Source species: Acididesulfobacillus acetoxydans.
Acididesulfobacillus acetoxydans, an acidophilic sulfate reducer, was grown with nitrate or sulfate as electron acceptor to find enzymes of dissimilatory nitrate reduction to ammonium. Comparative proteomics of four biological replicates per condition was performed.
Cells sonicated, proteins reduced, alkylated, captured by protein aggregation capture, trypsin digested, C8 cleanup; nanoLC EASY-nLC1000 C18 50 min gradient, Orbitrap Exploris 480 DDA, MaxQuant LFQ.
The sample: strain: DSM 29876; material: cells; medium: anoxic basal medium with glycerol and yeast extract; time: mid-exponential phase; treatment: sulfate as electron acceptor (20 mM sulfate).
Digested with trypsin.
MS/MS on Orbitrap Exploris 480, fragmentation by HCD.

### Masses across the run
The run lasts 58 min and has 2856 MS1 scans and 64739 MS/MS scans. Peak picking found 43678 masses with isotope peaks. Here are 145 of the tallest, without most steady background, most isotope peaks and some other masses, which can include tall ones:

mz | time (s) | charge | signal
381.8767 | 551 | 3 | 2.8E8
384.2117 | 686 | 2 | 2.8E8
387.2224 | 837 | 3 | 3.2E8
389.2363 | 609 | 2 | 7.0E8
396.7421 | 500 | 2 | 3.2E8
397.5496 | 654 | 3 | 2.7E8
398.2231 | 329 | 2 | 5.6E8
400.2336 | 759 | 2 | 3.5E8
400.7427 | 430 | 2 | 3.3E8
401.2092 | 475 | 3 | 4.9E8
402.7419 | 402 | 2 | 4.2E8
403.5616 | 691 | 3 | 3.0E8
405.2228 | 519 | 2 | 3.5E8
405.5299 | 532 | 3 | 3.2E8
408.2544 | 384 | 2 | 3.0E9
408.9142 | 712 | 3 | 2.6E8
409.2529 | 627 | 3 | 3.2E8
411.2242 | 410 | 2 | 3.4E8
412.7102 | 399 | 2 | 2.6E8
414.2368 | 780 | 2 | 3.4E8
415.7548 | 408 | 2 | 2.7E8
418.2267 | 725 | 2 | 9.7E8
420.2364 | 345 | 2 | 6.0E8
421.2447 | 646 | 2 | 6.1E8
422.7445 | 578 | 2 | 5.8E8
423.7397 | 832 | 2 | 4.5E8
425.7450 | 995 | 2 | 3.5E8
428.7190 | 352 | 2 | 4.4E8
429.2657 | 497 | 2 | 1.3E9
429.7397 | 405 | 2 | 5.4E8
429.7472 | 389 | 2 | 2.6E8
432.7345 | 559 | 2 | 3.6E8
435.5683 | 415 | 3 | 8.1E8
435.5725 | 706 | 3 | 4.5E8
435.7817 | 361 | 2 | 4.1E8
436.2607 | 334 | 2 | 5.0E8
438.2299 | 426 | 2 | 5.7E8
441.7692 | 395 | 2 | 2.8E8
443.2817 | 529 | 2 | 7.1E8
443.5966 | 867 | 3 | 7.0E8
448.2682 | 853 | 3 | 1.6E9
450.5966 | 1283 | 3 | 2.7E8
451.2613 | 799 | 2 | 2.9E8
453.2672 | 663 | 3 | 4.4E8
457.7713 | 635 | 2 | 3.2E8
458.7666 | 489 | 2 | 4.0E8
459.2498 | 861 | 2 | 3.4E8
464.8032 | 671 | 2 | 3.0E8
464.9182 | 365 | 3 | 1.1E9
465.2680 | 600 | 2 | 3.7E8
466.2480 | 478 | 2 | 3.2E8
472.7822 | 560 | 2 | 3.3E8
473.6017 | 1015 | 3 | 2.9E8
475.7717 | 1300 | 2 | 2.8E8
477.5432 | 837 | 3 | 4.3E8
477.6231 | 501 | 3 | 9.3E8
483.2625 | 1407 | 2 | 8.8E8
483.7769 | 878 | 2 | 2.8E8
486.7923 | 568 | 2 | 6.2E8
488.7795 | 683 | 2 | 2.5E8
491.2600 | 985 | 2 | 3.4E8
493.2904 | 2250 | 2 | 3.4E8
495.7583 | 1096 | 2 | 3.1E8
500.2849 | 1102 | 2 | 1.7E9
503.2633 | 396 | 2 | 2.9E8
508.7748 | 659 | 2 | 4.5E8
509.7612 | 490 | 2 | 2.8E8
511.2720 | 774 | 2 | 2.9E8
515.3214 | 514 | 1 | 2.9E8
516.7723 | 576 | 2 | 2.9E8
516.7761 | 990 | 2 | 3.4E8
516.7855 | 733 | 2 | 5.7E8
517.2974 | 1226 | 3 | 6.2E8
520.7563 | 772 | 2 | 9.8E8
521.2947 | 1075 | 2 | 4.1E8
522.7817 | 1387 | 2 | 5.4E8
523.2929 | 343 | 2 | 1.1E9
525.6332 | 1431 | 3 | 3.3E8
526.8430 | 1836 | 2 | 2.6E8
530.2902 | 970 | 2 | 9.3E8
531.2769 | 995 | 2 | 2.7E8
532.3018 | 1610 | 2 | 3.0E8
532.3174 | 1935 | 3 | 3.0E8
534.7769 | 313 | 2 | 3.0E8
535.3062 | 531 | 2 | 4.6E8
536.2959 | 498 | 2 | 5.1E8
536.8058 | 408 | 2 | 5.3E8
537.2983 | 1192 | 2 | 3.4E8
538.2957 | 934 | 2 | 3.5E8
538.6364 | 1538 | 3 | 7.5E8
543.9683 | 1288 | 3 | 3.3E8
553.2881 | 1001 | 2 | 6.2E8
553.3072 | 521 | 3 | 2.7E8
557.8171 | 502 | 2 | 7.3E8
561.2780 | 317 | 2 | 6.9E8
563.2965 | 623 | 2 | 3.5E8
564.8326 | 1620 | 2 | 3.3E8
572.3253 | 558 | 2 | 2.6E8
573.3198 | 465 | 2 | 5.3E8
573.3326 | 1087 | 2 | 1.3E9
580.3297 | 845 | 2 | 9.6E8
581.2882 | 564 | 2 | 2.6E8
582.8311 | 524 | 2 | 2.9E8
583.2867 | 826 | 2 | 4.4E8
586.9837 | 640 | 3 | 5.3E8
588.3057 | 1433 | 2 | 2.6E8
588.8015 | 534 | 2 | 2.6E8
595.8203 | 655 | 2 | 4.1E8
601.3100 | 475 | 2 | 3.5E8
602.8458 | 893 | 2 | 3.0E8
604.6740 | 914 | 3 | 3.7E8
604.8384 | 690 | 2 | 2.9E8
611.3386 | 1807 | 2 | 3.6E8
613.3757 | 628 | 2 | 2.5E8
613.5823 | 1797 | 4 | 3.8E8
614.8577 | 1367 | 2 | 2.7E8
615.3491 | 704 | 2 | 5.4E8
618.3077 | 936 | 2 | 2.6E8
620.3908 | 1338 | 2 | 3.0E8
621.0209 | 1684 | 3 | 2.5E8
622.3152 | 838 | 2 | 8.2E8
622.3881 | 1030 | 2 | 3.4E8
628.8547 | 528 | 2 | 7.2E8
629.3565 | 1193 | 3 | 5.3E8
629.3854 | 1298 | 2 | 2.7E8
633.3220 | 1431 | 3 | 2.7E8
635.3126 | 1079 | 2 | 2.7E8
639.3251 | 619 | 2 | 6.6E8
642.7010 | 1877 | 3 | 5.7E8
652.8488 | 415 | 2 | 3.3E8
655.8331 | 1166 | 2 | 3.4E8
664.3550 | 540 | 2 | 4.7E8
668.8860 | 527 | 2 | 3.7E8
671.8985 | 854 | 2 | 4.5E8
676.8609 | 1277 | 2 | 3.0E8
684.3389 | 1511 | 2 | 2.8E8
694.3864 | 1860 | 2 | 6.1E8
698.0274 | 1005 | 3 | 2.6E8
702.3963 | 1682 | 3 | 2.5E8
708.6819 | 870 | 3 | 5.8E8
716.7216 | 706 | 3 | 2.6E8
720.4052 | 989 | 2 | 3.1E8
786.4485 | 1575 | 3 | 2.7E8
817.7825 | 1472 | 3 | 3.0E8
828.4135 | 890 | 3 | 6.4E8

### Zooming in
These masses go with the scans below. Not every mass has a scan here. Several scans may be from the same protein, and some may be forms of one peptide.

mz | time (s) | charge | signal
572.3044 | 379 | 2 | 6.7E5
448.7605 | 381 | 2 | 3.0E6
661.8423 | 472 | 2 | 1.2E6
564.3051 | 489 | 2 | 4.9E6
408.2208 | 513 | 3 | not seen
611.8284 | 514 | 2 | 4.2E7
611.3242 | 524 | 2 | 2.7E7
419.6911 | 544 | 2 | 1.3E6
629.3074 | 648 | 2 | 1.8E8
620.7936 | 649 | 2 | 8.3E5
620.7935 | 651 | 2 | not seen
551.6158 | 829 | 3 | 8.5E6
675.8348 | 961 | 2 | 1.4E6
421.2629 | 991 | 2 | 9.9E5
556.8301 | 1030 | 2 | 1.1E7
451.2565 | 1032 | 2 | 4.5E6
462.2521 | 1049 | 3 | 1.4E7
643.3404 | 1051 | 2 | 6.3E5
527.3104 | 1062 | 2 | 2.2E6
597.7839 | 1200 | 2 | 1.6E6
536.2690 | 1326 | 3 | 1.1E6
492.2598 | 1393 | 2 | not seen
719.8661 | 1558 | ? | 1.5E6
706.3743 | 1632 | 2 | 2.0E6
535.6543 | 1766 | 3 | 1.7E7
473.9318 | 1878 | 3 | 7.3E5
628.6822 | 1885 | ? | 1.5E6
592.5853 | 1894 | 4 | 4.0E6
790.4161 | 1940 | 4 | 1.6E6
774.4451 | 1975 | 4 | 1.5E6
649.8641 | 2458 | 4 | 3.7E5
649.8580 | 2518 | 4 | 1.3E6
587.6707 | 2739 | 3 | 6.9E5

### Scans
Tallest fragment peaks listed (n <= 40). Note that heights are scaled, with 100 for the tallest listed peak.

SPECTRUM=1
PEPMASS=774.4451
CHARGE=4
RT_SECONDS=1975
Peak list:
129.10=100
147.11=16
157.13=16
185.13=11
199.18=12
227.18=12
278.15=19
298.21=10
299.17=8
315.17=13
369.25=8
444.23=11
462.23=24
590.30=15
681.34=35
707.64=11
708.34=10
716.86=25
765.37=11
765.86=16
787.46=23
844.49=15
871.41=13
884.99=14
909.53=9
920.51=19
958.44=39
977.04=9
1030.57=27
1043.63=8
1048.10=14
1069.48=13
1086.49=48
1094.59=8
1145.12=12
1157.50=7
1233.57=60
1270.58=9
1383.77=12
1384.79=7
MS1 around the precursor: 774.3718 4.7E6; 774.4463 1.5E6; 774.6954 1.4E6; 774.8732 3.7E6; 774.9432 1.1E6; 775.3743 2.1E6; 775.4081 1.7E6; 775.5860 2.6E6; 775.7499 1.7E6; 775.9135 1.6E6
Matched peaks: y1 at 147.11; y13++ at 787.46; y14++ at 844.49; y18++ at 1030.57; y19++ at 1094.59; y20++ at 1145.12; b2 at 185.13; b3 at 299.17; y1-H2O at 129.10; a2 at 157.13
Candidate peptides:
- ALNAPILLTQGDSLNPYTQAELKRLQVK 90%
Probably mixed in: DAKFQSYMDALMK, charge 2, m/z 774.37; its peaks: y2 at 278.15; b3 at 315.17; b5 at 590.30; y6 at 708.34; y7 at 871.41; y8 at 958.44; b10 at 1157.50; y10 at 1233.57; b11 at 1270.58

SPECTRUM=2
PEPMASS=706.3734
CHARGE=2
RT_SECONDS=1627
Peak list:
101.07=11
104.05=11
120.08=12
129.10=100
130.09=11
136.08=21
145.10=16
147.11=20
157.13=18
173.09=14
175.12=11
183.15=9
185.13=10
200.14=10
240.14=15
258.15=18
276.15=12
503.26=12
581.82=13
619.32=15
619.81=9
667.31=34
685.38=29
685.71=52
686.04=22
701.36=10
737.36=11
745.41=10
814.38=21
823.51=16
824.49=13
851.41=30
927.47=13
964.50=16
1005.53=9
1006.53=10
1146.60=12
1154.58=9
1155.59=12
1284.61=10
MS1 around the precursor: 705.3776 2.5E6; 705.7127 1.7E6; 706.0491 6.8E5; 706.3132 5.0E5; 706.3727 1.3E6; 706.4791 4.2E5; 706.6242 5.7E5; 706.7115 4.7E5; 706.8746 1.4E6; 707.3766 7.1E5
Matched peaks: y1 at 147.11; y2 at 276.15; y5 at 667.31; y6 at 814.38; y7 at 927.47; y9 at 1154.58; b2 at 258.15; b8 at 1005.53; y1-H2O at 129.10; y1-NH3 at 130.09; b2-H2O at 240.14; imm M at 104.05; imm F at 120.08; imm Y at 136.08; b8 13C at 1006.53; y9 13C at 1155.59
Candidate peptides:
- KENLLFPYMEK 99%

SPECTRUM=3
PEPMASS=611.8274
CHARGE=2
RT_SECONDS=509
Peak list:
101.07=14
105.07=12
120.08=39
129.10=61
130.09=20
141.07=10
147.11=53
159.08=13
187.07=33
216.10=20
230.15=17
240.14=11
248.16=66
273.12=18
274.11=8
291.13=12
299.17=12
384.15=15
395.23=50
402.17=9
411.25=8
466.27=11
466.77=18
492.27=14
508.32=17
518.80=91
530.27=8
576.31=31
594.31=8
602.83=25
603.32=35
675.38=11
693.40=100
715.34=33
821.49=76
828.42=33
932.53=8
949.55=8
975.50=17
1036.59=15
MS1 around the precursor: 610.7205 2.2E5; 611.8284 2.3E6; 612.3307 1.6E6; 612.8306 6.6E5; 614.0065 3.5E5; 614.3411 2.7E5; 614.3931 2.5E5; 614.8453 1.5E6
Matched peaks: y1 at 147.11; y2 at 248.16; y3 at 395.23; y4 at 508.32; y6 at 693.40; y7 at 821.49; y7++ at 411.25; y8 at 949.55; y9 at 1036.59; y9++ at 518.80; y10++ at 576.31; b2 at 187.07; b3 at 274.11; b4 at 402.17; b7 at 715.34; b8 at 828.42; b9 at 975.50; y1-H2O at 129.10; y1-NH3 at 130.09; y2-H2O at 230.15; y6-H2O at 675.38; y8-NH3 at 932.53; y8-H2O++ at 466.27; y8-NH3++ at 466.77; b4-H2O at 384.15; a2 at 159.08; parent-H2O++ at 602.83; parent-NH3++ at 603.32; internal SQ at 216.10; internal GQI at 299.17; imm Q at 101.07; imm F at 120.08
Candidate peptides:
- ADSQKGQIFTK 99%

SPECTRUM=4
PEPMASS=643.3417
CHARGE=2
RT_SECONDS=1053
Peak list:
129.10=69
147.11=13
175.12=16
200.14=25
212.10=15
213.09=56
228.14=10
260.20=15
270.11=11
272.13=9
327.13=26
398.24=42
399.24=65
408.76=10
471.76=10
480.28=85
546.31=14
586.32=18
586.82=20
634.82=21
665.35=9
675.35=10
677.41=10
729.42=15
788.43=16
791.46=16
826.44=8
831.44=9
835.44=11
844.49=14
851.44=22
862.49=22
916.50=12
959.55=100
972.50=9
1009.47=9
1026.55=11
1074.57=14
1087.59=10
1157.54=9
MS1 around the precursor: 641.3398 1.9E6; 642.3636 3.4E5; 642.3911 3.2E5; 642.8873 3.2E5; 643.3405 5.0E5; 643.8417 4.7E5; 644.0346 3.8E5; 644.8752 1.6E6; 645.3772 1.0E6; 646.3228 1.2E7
Matched peaks: y1 at 147.11; y2 at 260.20; y5 at 677.41; y6 at 791.46; y7 at 862.49; y8 at 959.55; y8++ at 480.28; y9 at 1074.57; b3 at 212.10; b4 at 327.13; y1-H2O at 129.10; y8-NH3++ at 471.76; parent-NH3++ at 634.82; internal PD at 213.09; internal GPD at 270.11
Candidate peptides:
- GGPDPANNFRLK 99%

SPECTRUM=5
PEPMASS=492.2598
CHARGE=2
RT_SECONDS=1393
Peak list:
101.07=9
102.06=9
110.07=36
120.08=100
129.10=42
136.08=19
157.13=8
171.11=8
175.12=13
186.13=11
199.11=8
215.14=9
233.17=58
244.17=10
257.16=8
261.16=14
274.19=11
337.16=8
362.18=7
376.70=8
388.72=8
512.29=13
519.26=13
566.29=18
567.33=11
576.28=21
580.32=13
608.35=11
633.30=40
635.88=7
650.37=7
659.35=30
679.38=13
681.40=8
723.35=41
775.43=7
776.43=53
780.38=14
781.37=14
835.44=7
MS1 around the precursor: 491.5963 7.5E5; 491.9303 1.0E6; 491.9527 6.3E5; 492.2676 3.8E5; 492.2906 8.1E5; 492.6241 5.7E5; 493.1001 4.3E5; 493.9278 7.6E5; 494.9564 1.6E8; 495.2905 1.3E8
Matched peaks: y4 at 519.26; y5 at 576.28; y6 at 723.35; y6++ at 362.18; b2 at 261.16; y1-H2O at 129.10; y6-CH4SO at 659.35; a2 at 233.17; imm Q at 101.07; imm F at 120.08
Candidate peptides:
- FIFGPQM(+15.99)K 90%

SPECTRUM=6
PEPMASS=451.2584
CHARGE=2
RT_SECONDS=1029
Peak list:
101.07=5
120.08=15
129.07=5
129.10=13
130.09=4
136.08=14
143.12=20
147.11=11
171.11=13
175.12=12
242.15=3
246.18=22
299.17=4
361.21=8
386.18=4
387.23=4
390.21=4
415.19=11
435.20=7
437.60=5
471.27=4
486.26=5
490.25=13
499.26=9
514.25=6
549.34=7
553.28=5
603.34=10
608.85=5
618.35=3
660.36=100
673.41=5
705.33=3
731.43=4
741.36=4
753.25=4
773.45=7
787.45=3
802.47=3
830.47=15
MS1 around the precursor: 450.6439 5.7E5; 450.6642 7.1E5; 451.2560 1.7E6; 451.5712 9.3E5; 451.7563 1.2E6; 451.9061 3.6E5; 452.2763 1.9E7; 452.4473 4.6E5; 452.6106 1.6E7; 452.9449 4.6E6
Matched peaks: y1 at 147.11; y2 at 246.18; y3 at 361.21; y4 at 490.25; y5 at 603.34; y6 at 660.36; y7 at 773.45; y7++ at 387.23; y8 at 830.47; b2 at 129.07; b3 at 242.15; b4 at 299.17; y1-H2O at 129.10; y1-NH3 at 130.09; a2 at 101.07; internal GI-CO at 143.12; internal GI at 171.11; internal GIED at 415.19
Candidate peptides:
- AGIGIEDVK 99%

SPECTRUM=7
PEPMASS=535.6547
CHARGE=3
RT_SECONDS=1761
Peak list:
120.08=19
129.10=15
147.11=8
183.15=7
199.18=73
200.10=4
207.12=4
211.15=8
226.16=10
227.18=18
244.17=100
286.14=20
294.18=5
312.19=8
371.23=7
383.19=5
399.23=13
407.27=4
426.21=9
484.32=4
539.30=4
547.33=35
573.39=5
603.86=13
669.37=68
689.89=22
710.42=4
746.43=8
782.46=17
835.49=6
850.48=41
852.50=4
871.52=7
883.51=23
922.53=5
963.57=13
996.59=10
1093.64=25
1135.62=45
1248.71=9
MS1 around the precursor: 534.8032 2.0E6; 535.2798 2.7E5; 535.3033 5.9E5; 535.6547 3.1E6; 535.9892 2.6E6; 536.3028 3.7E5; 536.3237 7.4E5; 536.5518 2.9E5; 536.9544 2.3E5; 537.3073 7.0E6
Matched peaks: y1 at 147.11; y2 at 244.17; y6 at 669.37; y7 at 782.46; y8 at 883.51; y9 at 996.59; y10 at 1093.64; y10++ at 547.33; y11++ at 603.86; y13++ at 689.89; y14++ at 746.43; b2 at 227.18; b4 at 399.23; y1-H2O at 129.10; y2-H2O at 226.16; a2 at 199.18; a4 at 371.23; internal LP-CO at 183.15; internal LP at 211.15; internal LGD at 286.14; internal PLT-H2O at 294.18; internal PLT at 312.19; internal GDLP at 383.19; internal PGRD at 426.21
Candidate peptides:
- LLGDLPLTLPGRDPK 99%

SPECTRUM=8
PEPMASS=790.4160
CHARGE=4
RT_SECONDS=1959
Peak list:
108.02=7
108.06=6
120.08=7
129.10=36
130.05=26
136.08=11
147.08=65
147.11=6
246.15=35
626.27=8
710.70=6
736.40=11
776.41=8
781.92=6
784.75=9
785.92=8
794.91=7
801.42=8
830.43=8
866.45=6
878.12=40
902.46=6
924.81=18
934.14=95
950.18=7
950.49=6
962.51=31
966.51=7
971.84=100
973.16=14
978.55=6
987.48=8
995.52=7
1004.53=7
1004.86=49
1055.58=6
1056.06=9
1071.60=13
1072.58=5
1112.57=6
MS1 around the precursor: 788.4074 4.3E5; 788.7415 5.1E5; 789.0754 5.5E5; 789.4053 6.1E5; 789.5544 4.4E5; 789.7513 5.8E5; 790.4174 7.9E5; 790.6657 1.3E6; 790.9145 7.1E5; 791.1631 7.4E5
Matched peaks: y1 at 147.08; y2 at 246.15; y17++ at 785.92; b15++ at 794.91; b16++ at 830.43; b20++ at 987.48; b21+++ at 710.70; b27+++ at 878.12; b29+++ at 934.14; b30+++ at 971.84; b31+++ at 1004.86; y1-NH3 at 130.05; imm F at 120.08
Candidate peptides:
- ASGGIRTREFAEELAAAGADRLGTSSGPALVQ 90%

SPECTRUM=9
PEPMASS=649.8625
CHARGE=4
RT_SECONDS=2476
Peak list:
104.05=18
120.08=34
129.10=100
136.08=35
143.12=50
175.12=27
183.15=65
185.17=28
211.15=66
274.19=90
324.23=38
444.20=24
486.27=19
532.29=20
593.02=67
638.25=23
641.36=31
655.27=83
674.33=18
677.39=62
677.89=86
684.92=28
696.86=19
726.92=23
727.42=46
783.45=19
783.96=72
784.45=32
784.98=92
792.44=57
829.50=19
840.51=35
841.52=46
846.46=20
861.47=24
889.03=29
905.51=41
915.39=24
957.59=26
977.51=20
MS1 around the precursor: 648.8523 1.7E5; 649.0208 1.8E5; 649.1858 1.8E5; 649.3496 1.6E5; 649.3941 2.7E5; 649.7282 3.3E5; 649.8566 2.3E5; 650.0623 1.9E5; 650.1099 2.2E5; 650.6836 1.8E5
Matched peaks: y1 at 175.12; y8 at 829.50; y9 at 957.59; y13++ at 684.92; y15++ at 784.98; y16++ at 841.52; b7 at 655.27; b9 at 915.39; b7-NH3 at 638.25; imm Y at 136.08
Candidate peptides:
- SPDPSGNPYLSLAVQLKAGLDGIKR 90%

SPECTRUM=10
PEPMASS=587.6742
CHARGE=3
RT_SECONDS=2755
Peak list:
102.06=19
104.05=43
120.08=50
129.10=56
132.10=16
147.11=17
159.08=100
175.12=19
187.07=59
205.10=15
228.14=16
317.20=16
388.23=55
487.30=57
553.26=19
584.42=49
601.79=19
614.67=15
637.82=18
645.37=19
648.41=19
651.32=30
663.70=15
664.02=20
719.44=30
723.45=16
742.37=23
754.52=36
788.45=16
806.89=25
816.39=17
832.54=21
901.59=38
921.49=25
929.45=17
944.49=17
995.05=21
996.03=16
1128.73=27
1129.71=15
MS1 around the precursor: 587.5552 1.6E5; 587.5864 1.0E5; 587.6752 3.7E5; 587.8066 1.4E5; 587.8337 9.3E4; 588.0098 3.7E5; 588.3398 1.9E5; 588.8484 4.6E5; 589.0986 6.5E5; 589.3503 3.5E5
Matched peaks: y1 at 147.11; y5 at 584.42; y7 at 754.52; y8 at 901.59; y10 at 1128.73; y13++ at 723.45; b2 at 187.07; y1-H2O at 129.10; a2 at 159.08; imm E at 102.06; imm F at 120.08
Candidate peptides:
- DAEGFINLFGLPLKVK 90%

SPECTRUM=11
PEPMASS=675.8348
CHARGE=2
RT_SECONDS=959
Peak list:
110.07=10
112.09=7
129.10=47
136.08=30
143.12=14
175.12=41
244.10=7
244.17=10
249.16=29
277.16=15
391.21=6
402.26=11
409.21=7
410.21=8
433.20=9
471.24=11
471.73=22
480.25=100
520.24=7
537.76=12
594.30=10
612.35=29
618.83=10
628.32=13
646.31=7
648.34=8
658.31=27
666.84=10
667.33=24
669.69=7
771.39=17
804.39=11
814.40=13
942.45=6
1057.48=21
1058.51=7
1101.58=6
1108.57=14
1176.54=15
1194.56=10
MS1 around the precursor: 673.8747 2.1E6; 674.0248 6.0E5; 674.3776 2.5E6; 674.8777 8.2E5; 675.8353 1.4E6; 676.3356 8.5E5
Matched peaks: y1 at 175.12; y3 at 402.26; y7++ at 480.25; y8++ at 537.76; y9++ at 594.30; b2 at 277.16; b4 at 520.24; b9 at 1176.54; y5-NH3 at 628.32; y6-NH3 at 814.40; y7-NH3 at 942.45; y7-H2O++ at 471.24; y7-NH3++ at 471.73; y8-NH3 at 1057.48; a2 at 249.16; parent-H2O++ at 666.84; parent-NH3++ at 667.33; internal DQ at 244.10; imm R-NH3 at 112.09; imm Y at 136.08
Candidate peptides:
- YLDQWNEARR 99%

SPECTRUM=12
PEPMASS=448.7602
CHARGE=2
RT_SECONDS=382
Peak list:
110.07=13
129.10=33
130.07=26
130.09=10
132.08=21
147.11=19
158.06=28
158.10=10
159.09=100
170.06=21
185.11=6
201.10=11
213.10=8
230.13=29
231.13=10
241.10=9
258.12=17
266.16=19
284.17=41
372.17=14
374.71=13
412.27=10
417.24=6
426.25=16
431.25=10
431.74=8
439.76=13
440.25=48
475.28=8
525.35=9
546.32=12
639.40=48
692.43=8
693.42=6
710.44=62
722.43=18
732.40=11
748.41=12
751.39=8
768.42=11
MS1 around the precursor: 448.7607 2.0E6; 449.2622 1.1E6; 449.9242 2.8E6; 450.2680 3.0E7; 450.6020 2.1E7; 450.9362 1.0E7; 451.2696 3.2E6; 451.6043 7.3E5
Matched peaks: y1 at 147.11; y2 at 284.17; y3 at 412.27; y4 at 525.35; y5 at 639.40; y6 at 710.44; b2 at 258.12; b3 at 372.17; y1-H2O at 129.10; y1-NH3 at 130.09; y2-H2O at 266.16; b6-H2O at 732.40; a2 at 230.13; parent-H2O++ at 439.76; parent-NH3++ at 440.25; imm H at 110.07; imm W at 159.09
Candidate peptides:
- WANIKHK 99%

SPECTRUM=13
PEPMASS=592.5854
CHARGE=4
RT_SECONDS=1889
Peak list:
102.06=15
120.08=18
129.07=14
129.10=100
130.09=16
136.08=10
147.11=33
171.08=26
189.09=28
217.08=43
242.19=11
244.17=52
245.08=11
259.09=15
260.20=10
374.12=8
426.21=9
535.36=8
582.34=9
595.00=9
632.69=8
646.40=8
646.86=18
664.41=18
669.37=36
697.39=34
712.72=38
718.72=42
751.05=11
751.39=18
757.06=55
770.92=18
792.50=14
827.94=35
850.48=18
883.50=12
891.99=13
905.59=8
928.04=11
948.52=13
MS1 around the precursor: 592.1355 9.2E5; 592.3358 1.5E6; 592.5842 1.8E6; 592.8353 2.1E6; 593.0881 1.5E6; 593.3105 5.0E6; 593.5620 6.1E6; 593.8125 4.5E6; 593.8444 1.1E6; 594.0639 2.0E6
Relative to scan 7, the neutral mass is about 762.37 Da heavier. Shared peaks include scan 7's y1, y2, y6 and y8.
Matched peaks: y1 at 147.11; y2 at 244.17; y6 at 669.37; y8 at 883.50; y1-H2O at 129.10; y1-NH3 at 130.09; imm Y at 136.08
Candidate peptides:
- QAASGYGKLLGDLPLTLPGRDPK 60%
- another sequence or form 40%

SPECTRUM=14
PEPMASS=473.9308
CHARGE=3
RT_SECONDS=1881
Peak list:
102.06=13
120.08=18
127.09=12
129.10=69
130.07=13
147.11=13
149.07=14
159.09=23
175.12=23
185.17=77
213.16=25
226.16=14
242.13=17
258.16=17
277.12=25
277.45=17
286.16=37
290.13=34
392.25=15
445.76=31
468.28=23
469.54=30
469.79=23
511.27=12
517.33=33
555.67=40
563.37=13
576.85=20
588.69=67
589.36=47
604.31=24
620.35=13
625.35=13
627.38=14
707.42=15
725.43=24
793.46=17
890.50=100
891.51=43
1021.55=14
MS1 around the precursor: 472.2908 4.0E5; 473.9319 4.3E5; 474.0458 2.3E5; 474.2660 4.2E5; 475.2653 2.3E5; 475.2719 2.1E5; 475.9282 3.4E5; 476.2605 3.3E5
Matched peaks: none made
Candidate peptides: not identified

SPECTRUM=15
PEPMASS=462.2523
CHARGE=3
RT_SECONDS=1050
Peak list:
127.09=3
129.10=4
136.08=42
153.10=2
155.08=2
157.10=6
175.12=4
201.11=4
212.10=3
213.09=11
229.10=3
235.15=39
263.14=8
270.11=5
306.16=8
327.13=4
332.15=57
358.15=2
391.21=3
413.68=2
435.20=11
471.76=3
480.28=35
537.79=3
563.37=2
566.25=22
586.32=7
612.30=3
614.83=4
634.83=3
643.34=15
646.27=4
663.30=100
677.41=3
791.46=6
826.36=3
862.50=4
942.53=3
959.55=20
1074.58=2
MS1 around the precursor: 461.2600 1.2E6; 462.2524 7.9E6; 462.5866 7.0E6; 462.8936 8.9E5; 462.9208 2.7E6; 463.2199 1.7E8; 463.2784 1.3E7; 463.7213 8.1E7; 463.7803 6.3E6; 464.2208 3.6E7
Against scan 4, the neutral mass is about 99.07 Da heavier. Recurring here: that scan's y5, y6, y7, y8, y8++ and y9.
Matched peaks: y4 at 563.37; y5 at 677.41; y6 at 791.46; y7 at 862.50; y8 at 959.55; y8++ at 480.28; y9 at 1074.58; y9++ at 537.79; y10++ at 586.32; y10+++ at 391.21; y11++ at 614.83; y12++ at 643.34; b2 at 157.10; y8-NH3 at 942.53; y8-NH3++ at 471.76; y12-NH3++ at 634.83; a2 at 129.10; internal GGP at 212.10; internal GPD at 270.11; internal GGPD at 327.13
Candidate peptides:
- VGGPDPANNFRLK 99%
Probably mixed in: VYPMEMR, charge 2, m/z 463.22; its peaks: y1 at 175.12; b2 at 263.14; y2 at 306.16; y3 at 435.20; y4 at 566.25; y5 at 663.30; y6 at 826.36

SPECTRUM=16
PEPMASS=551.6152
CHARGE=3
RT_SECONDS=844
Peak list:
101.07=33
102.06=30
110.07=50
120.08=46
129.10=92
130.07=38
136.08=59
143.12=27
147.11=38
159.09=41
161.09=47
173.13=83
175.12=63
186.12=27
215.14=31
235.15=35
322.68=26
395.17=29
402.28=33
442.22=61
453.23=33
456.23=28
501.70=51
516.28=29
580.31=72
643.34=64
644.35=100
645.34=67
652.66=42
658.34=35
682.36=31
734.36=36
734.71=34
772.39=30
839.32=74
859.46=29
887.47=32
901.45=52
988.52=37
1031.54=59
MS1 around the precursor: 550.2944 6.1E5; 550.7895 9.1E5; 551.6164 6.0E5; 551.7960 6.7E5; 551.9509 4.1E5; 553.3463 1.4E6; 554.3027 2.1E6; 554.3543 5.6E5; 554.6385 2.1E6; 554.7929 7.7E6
Matched peaks: y1 at 147.11; y3 at 402.28; y10 at 1031.54; y10++ at 516.28; y12++ at 580.31; y14++ at 682.36; y1-H2O at 129.10; y13-NH3++ at 645.34; a2 at 161.09; imm E at 102.06; imm F at 120.08
Candidate peptides:
- TSTGFGAGGATVEDVRK 90%

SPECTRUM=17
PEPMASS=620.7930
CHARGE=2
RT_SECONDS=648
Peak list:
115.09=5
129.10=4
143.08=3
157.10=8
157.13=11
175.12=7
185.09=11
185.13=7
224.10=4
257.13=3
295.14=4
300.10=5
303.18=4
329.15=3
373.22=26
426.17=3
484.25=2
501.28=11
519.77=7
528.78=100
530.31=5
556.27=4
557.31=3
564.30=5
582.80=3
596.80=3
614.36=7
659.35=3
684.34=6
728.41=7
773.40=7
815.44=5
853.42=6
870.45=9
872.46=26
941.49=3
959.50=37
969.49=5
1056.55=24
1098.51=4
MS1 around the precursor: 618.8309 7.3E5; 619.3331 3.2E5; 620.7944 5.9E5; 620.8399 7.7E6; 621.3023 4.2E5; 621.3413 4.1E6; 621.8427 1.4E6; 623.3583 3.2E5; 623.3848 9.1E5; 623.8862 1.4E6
Matched peaks: none made
Candidate peptides: not identified

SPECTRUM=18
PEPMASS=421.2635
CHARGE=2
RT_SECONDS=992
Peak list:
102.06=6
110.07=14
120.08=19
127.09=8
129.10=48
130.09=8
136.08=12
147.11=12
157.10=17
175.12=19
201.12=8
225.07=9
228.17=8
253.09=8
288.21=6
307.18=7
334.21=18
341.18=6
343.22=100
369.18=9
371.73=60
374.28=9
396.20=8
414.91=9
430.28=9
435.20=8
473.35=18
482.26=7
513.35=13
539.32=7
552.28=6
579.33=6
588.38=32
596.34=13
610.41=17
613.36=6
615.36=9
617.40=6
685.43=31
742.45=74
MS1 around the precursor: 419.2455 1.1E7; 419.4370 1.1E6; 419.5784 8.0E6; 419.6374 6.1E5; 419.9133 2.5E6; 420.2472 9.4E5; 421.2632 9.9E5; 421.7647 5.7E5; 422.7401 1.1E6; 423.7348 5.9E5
Matched peaks: y1 at 147.11; y3 at 374.28; y4 at 473.35; y5 at 588.38; y6 at 685.43; y6++ at 343.22; y7 at 742.45; y7++ at 371.73; b2 at 157.10; b4 at 369.18; b6 at 596.34; y1-NH3 at 130.09; y2-H2O at 228.17; y6-H2O++ at 334.21; a2 at 129.10; a4 at 341.18; internal PDVKV at 539.32
Candidate peptides:
- VGPDVKVK 99%

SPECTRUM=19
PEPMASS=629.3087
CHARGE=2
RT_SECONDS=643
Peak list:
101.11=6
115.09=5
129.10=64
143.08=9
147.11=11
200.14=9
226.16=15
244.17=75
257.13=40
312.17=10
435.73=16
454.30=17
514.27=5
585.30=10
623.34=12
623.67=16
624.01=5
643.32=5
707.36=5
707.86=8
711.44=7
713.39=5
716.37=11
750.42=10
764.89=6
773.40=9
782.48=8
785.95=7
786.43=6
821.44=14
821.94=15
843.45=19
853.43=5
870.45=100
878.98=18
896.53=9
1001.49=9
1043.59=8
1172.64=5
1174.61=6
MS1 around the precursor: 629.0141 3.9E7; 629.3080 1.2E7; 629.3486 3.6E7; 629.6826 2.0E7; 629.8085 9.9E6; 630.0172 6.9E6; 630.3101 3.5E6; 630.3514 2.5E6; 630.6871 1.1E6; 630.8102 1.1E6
Matched peaks: y6 at 773.40; y7 at 870.45; y7++ at 435.73; y8 at 1001.49; b2 at 143.08; b3 at 257.13; a2 at 115.09
Candidate peptides:
- AANMPNENIQR 90%
Probably mixed in: KADAGAAKEFNAKEPLPK, charge 3, m/z 629.01; its peaks: y1 at 147.11; b2 at 200.14; y2 at 244.17; y4 at 454.30; b6 at 514.27; b7 at 585.30; b8 at 713.39; y7 at 782.48; y8 at 896.53; y9 at 1043.59; y10 at 1172.64

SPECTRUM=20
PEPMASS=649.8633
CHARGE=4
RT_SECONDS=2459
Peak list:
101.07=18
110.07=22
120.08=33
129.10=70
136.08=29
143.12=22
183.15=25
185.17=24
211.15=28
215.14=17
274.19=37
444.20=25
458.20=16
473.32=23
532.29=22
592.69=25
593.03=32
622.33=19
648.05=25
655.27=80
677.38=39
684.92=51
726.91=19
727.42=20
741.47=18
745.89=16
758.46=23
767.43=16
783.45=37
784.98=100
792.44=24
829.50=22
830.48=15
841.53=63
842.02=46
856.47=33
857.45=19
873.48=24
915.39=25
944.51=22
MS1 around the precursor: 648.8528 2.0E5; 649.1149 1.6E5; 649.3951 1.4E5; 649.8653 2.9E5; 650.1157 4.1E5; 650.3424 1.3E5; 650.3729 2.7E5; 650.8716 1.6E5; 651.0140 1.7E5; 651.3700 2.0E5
Same precursor as scan 9 and at about the same time. Recurring here: scan 9's b7, b9, y8, y13++, y15++ and y16++.
Matched peaks: y4 at 473.32; y7 at 758.46; y8 at 829.50; y13++ at 684.92; y14++ at 741.47; y15++ at 784.98; y16++ at 841.53; y18+++ at 648.05; b7 at 655.27; b9 at 915.39; imm Q at 101.07; imm Y at 136.08
Candidate peptides:
- SPDPSGNPYLSLAVQLKAGLDGIKR 90%

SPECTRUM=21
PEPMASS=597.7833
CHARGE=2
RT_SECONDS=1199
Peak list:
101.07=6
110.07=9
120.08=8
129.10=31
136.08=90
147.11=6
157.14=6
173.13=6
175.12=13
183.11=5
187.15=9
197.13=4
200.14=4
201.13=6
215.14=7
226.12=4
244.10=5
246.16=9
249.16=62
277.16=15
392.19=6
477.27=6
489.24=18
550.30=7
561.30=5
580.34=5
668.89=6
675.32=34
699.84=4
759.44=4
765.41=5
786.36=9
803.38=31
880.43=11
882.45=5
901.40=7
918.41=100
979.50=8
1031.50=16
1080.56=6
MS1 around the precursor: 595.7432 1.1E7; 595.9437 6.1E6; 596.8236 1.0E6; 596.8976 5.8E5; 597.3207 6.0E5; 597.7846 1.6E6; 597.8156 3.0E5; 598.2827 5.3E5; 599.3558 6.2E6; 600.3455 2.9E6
Compared with scan 11, the neutral mass is about 156.10 Da lighter. The peaks in common include scan 11's b2 and y1. Shifted by that mass: that scan's y3 to 246.16 (y2 here).
Matched peaks: y1 at 175.12; y2 at 246.16; y4 at 489.24; y5 at 675.32; y6 at 803.38; y7 at 918.41; y8 at 1031.50; b2 at 277.16; y6-NH3 at 786.36; a2 at 249.16; imm Q at 101.07; imm Y at 136.08
Candidate peptides:
- YLDQWNEAR 99%

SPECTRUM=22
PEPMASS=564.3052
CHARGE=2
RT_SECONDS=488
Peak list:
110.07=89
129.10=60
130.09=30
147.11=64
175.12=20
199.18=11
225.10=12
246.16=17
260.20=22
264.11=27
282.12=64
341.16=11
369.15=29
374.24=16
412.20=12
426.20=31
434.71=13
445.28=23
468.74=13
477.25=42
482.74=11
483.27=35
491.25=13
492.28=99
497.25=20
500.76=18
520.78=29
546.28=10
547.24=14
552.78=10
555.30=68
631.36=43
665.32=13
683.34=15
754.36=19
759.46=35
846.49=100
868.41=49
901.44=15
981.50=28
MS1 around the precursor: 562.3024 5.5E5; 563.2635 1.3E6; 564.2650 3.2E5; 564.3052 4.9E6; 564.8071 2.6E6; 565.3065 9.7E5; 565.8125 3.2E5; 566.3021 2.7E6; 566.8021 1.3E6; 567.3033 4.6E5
Matched peaks: y1 at 147.11; y2 at 260.20; y3 at 374.24; y4 at 445.28; y5 at 631.36; y6 at 759.46; y7 at 846.49; y8++ at 492.28; y9++ at 520.78; b3 at 282.12; b4 at 369.15; b5 at 497.25; b6 at 683.34; b7 at 754.36; b8 at 868.41; b8++ at 434.71; b9 at 981.50; b9++ at 491.25; y1-H2O at 129.10; y1-NH3 at 130.09; y8-H2O++ at 483.27; b3-H2O at 264.11; b6-H2O at 665.32; b8-NH3++ at 426.20; b9-NH3++ at 482.74; a4 at 341.16; parent-H2O++ at 555.30; internal HS at 225.10; imm H at 110.07
Candidate peptides:
- SGHSKWANIK 99%

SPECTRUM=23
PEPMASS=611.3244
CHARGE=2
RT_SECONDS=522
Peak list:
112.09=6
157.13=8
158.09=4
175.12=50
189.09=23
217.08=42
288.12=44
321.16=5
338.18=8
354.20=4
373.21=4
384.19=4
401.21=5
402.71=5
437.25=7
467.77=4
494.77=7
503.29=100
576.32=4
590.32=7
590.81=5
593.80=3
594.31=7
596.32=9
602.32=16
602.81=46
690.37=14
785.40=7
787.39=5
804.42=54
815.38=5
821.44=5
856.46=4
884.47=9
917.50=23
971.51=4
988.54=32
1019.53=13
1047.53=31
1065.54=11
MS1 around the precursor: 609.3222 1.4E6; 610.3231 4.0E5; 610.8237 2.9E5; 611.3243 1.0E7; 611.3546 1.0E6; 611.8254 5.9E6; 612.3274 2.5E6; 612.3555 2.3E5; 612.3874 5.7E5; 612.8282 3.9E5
Matched peaks: y1 at 175.12; y2 at 338.18; y3 at 437.25; y5++ at 354.20; y6 at 821.44; y7++ at 467.77; y8++ at 503.29; b2 at 217.08; b3 at 288.12; b4 at 401.21; b7 at 785.40; b8 at 884.47; b9 at 1047.53; y1-NH3 at 158.09; y2-NH3 at 321.16; y4-NH3 at 576.32; y5-NH3 at 690.37; y6-NH3 at 804.42; y6-NH3++ at 402.71; y7-NH3 at 917.50; y8-NH3 at 988.54; y8-NH3++ at 494.77; a2 at 189.09; a4 at 373.21; a9 at 1019.53; parent-H2O++ at 602.32; parent-NH3++ at 602.81; imm R-NH3 at 112.09
Candidate peptides:
- SEAINNRVYR 99%

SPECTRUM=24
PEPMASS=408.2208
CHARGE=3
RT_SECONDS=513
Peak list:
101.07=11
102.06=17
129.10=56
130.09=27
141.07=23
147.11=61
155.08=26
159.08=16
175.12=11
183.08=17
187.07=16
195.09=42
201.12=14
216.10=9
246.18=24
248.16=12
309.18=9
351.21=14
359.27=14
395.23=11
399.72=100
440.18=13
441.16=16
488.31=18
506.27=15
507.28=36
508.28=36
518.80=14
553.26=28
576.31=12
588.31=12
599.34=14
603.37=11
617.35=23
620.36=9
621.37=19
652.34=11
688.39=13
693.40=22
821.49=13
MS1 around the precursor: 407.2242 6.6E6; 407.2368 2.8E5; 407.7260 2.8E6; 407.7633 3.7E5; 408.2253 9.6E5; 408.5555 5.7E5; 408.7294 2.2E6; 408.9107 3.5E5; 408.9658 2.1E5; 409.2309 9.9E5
The same neutral mass as scan 3, in a different charge state and at about the same time. Shared peaks include scan 3's b2, y1, y2, y3, y6, y7, y9++ and y10++.
Matched peaks: y1 at 147.11; y2 at 248.16; y3 at 395.23; y6 at 693.40; y7 at 821.49; y9++ at 518.80; y10++ at 576.31; b2 at 187.07; y1-H2O at 129.10; y1-NH3 at 130.09; a2 at 159.08; imm Q at 101.07
Candidate peptides:
- ADSQKGQIFTK 99%

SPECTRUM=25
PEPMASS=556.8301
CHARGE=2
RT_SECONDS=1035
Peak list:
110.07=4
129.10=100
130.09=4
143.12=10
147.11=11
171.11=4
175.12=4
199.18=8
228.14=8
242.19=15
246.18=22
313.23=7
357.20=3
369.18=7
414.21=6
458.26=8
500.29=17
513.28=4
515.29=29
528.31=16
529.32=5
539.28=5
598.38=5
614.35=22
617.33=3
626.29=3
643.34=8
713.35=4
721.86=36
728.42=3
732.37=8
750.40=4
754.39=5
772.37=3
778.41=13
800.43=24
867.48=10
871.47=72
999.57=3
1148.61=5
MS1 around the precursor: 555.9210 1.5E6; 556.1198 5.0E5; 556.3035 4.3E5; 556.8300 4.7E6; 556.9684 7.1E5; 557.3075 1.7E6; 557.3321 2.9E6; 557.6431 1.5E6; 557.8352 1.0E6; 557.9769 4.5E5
Matched peaks: y1 at 147.11; y2 at 246.18; y4 at 458.26; y5 at 515.29; y6 at 614.35; y7 at 800.43; y8 at 871.47; y9 at 999.57; y9++ at 500.29; b2 at 242.19; b3 at 313.23; b5 at 598.38; b8 at 867.48; y1-H2O at 129.10; y1-NH3 at 130.09; internal AWV at 357.20; internal VGPD at 369.18; internal AWVG at 414.21
Candidate peptides:
- LKAWVGPDVK 99%

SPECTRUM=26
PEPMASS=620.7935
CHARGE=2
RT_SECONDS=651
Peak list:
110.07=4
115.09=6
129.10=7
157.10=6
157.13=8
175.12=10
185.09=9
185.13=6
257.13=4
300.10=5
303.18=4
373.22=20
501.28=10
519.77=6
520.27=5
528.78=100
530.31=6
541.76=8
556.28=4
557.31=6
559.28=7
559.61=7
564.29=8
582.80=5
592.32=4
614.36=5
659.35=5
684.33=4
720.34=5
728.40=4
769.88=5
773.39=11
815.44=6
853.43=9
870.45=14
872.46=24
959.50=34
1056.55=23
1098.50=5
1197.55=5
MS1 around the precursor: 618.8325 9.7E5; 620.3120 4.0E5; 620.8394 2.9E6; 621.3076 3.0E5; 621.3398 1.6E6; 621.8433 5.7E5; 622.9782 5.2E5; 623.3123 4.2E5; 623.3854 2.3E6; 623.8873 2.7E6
Matched peaks: y1 at 175.12; y2 at 303.18; y4 at 530.31; y5 at 659.35; y6 at 773.39; y7 at 870.45; y9 at 1098.50; a2 at 115.09
Candidate peptides:
- AAN(-17.03)MPNENIQR 50%
- another sequence or form 50%

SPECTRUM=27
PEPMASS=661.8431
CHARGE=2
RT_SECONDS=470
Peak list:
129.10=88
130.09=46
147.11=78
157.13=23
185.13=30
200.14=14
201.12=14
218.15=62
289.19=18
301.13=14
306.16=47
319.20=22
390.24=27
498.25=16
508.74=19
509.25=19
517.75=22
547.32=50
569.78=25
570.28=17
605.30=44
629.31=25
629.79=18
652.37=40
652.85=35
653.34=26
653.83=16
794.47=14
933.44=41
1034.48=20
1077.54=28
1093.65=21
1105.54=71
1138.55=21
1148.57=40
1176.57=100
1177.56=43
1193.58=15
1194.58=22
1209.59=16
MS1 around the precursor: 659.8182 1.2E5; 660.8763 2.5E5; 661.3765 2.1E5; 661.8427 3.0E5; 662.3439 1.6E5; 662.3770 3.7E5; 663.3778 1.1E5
Matched peaks: y1 at 147.11; y2 at 218.15; y3 at 289.19; y4 at 390.24; y10 at 1138.55; y10++ at 569.78; y11 at 1209.59; y11++ at 605.30; b2 at 185.13; b8 at 933.44; b9++ at 517.75; b10 at 1105.54; b11 at 1176.57; y1-H2O at 129.10; y1-NH3 at 130.09; y2-H2O at 200.14; y2-NH3 at 201.12; b9-H2O++ at 508.74; b9-NH3++ at 509.25; a2 at 157.13; a10 at 1077.54; a11 at 1148.57
Candidate peptides:
- LAGQDRYETAAK 99%

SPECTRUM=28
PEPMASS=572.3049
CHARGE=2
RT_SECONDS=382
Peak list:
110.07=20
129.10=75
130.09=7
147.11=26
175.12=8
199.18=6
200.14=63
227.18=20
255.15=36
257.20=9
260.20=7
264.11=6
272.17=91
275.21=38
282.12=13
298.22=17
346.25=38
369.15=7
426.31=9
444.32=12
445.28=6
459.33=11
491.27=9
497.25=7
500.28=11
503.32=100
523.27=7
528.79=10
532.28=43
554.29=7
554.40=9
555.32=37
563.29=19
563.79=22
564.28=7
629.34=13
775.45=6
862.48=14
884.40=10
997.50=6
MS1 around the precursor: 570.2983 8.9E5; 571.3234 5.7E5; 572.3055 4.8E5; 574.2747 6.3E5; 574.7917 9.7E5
Relative to scan 22, the neutral mass is about 16.00 Da heavier. Shared peaks include scan 22's b3, b4, b5, y1, y2 and y4. Moved by the same mass, divided by the ion's charge: scan 22's b8 to 884.40, b9 to 997.50, y6 to 775.45, y7 to 862.48, y8++ to 500.28.
Matched peaks: y1 at 147.11; y2 at 260.20; y4 at 445.28; y6 at 775.45; y7 at 862.48; y8++ at 500.28; y9++ at 528.79; b3 at 282.12; b4 at 369.15; b5 at 497.25; b8 at 884.40; b9 at 997.50; y1-H2O at 129.10; y1-NH3 at 130.09; y8-H2O++ at 491.27; b3-H2O at 264.11; parent-H2O++ at 563.29; parent-NH3++ at 563.79; imm H at 110.07
Candidate peptides:
- SGHSKW(+15.99)ANIK 90%

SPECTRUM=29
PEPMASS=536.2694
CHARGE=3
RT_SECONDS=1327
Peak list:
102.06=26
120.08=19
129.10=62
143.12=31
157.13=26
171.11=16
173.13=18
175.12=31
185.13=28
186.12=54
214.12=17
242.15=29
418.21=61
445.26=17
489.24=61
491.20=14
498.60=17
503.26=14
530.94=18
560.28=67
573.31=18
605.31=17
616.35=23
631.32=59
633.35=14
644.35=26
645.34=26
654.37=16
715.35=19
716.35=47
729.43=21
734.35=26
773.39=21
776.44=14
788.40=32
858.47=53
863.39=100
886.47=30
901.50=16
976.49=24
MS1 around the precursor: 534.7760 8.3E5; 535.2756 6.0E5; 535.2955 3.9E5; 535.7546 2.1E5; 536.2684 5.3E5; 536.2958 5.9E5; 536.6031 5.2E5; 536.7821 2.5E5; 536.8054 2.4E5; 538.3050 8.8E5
Matched peaks: y1 at 175.12; y4 at 418.21; y5 at 489.24; y6 at 560.28; y7 at 631.32; b5 at 605.31; b6 at 734.35; b7 at 863.39; b8 at 976.49; b6-H2O at 716.35; internal AAA at 214.12; imm E at 102.06; imm F at 120.08
Candidate peptides:
- TREFAEELAAAGADR 99%

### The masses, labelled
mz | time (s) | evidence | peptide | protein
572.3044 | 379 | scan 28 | SGHSKW(+15.99)ANIK | Probable transcriptional regulatory protein DEACI_2344 (A0A8S0XXE8)
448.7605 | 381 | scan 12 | WANIKHK | Probable transcriptional regulatory protein DEACI_2344 (A0A8S0XXE8)
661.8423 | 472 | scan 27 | LAGQDRYETAAK | Cell wall binding repeat 2 (A0A8S0WA60)
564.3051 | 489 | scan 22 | SGHSKWANIK | Probable transcriptional regulatory protein DEACI_2344 (A0A8S0XXE8)
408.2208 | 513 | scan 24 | ADSQKGQIFTK | Probable transcriptional regulatory protein DEACI_2344 (A0A8S0XXE8)
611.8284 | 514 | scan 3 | ADSQKGQIFTK | Probable transcriptional regulatory protein DEACI_2344 (A0A8S0XXE8)
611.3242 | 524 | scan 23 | SEAINNRVYR | Hemerythrin HHE cation binding domain protein (A0A8S0WLN5)
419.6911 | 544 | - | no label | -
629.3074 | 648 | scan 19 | AANMPNENIQR | Probable transcriptional regulatory protein DEACI_2344 (A0A8S0XXE8)
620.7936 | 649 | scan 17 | no label | -
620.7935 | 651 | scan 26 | AAN(-17.03)MPNENIQR (uncertain) | Probable transcriptional regulatory protein DEACI_2344 (A0A8S0XXE8), if the peptide is right
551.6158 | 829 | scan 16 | TSTGFGAGGATVEDVRK | deoC
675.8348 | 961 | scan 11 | YLDQWNEARR | DegT/DnrJ/EryC1/StrS aminotransferase family (A0A8S0VVJ4)
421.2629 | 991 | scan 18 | VGPDVKVK | deoC
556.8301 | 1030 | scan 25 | LKAWVGPDVK | deoC
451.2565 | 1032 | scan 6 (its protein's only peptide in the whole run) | AGIGIEDVK | acetyl-CoA C-acetyltransferase (A0A8S0VWQ8) (rests on one peptide)
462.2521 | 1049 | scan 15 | VGGPDPANNFRLK | Probable transcriptional regulatory protein DEACI_2344 (A0A8S0XXE8)
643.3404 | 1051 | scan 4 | GGPDPANNFRLK | Probable transcriptional regulatory protein DEACI_2344 (A0A8S0XXE8)
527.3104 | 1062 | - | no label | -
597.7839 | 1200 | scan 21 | YLDQWNEAR | DegT/DnrJ/EryC1/StrS aminotransferase family (A0A8S0VVJ4)
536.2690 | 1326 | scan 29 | TREFAEELAAAGADR | deoC
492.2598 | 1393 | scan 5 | FIFGPQM(+15.99)K | DegT/DnrJ/EryC1/StrS aminotransferase family (A0A8S0VVJ4)
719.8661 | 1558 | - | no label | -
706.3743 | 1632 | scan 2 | KENLLFPYMEK | Hemerythrin HHE cation binding domain protein (A0A8S0WLN5)
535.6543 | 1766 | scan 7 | LLGDLPLTLPGRDPK | DegT/DnrJ/EryC1/StrS aminotransferase family (A0A8S0VVJ4)
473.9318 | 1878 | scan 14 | no label | -
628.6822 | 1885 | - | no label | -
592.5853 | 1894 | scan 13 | QAASGYGKLLGDLPLTLPGRDPK (uncertain) | DegT/DnrJ/EryC1/StrS aminotransferase family (A0A8S0VVJ4), if the peptide is right
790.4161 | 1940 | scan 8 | ASGGIRTREFAEELAAAGADRLGTSSGPALVQ | deoC
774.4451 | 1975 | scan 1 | ALNAPILLTQGDSLNPYTQAELKRLQVK | Cell wall binding repeat 2 (A0A8S0WA60)
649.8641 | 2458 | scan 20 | SPDPSGNPYLSLAVQLKAGLDGIKR | Glutamine synthetase (A0A8S0VWU5)
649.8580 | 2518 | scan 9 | SPDPSGNPYLSLAVQLKAGLDGIKR | Glutamine synthetase (A0A8S0VWU5)
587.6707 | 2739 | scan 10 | DAEGFINLFGLPLKVK | argG

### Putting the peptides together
- Scans 1 and 27: 2 peptides of Cell wall binding repeat 2 (DEACI_2069, A0A8S0WA60). These scans cover residues 53-64 and 99-126 of its 898 residues.
- Scans 2 and 23: 2 peptides of Hemerythrin HHE cation binding domain protein (DEACI_0744, A0A8S0WLN5). These scans cover residues 2-11 and 150-160 of its 410 residues.
- Scans 3, 4, 12, 15, 19, 22, 24 and 28: 6 peptides of Probable transcriptional regulatory protein DEACI_2344 (DEACI_2344, A0A8S0XXE8). These scans cover residues 2-13, 17-27, 38-50 and 58-68 of its 250 residues. Scan 26 may belong here too.
- Scans 5, 7, 11 and 21: 4 peptides of DegT/DnrJ/EryC1/StrS aminotransferase family (DEACI_0259, A0A8S0VVJ4). These scans cover residues 32-39, 245-254 and 263-277 of its 366 residues. Scan 13 may belong here too.
- Scans 8, 16, 18, 25 and 29: 5 peptides of Deoxyribose-phosphate aldolase (deoC, A0A8S0Y0U5). These scans cover residues 154-214 of its 214 residues.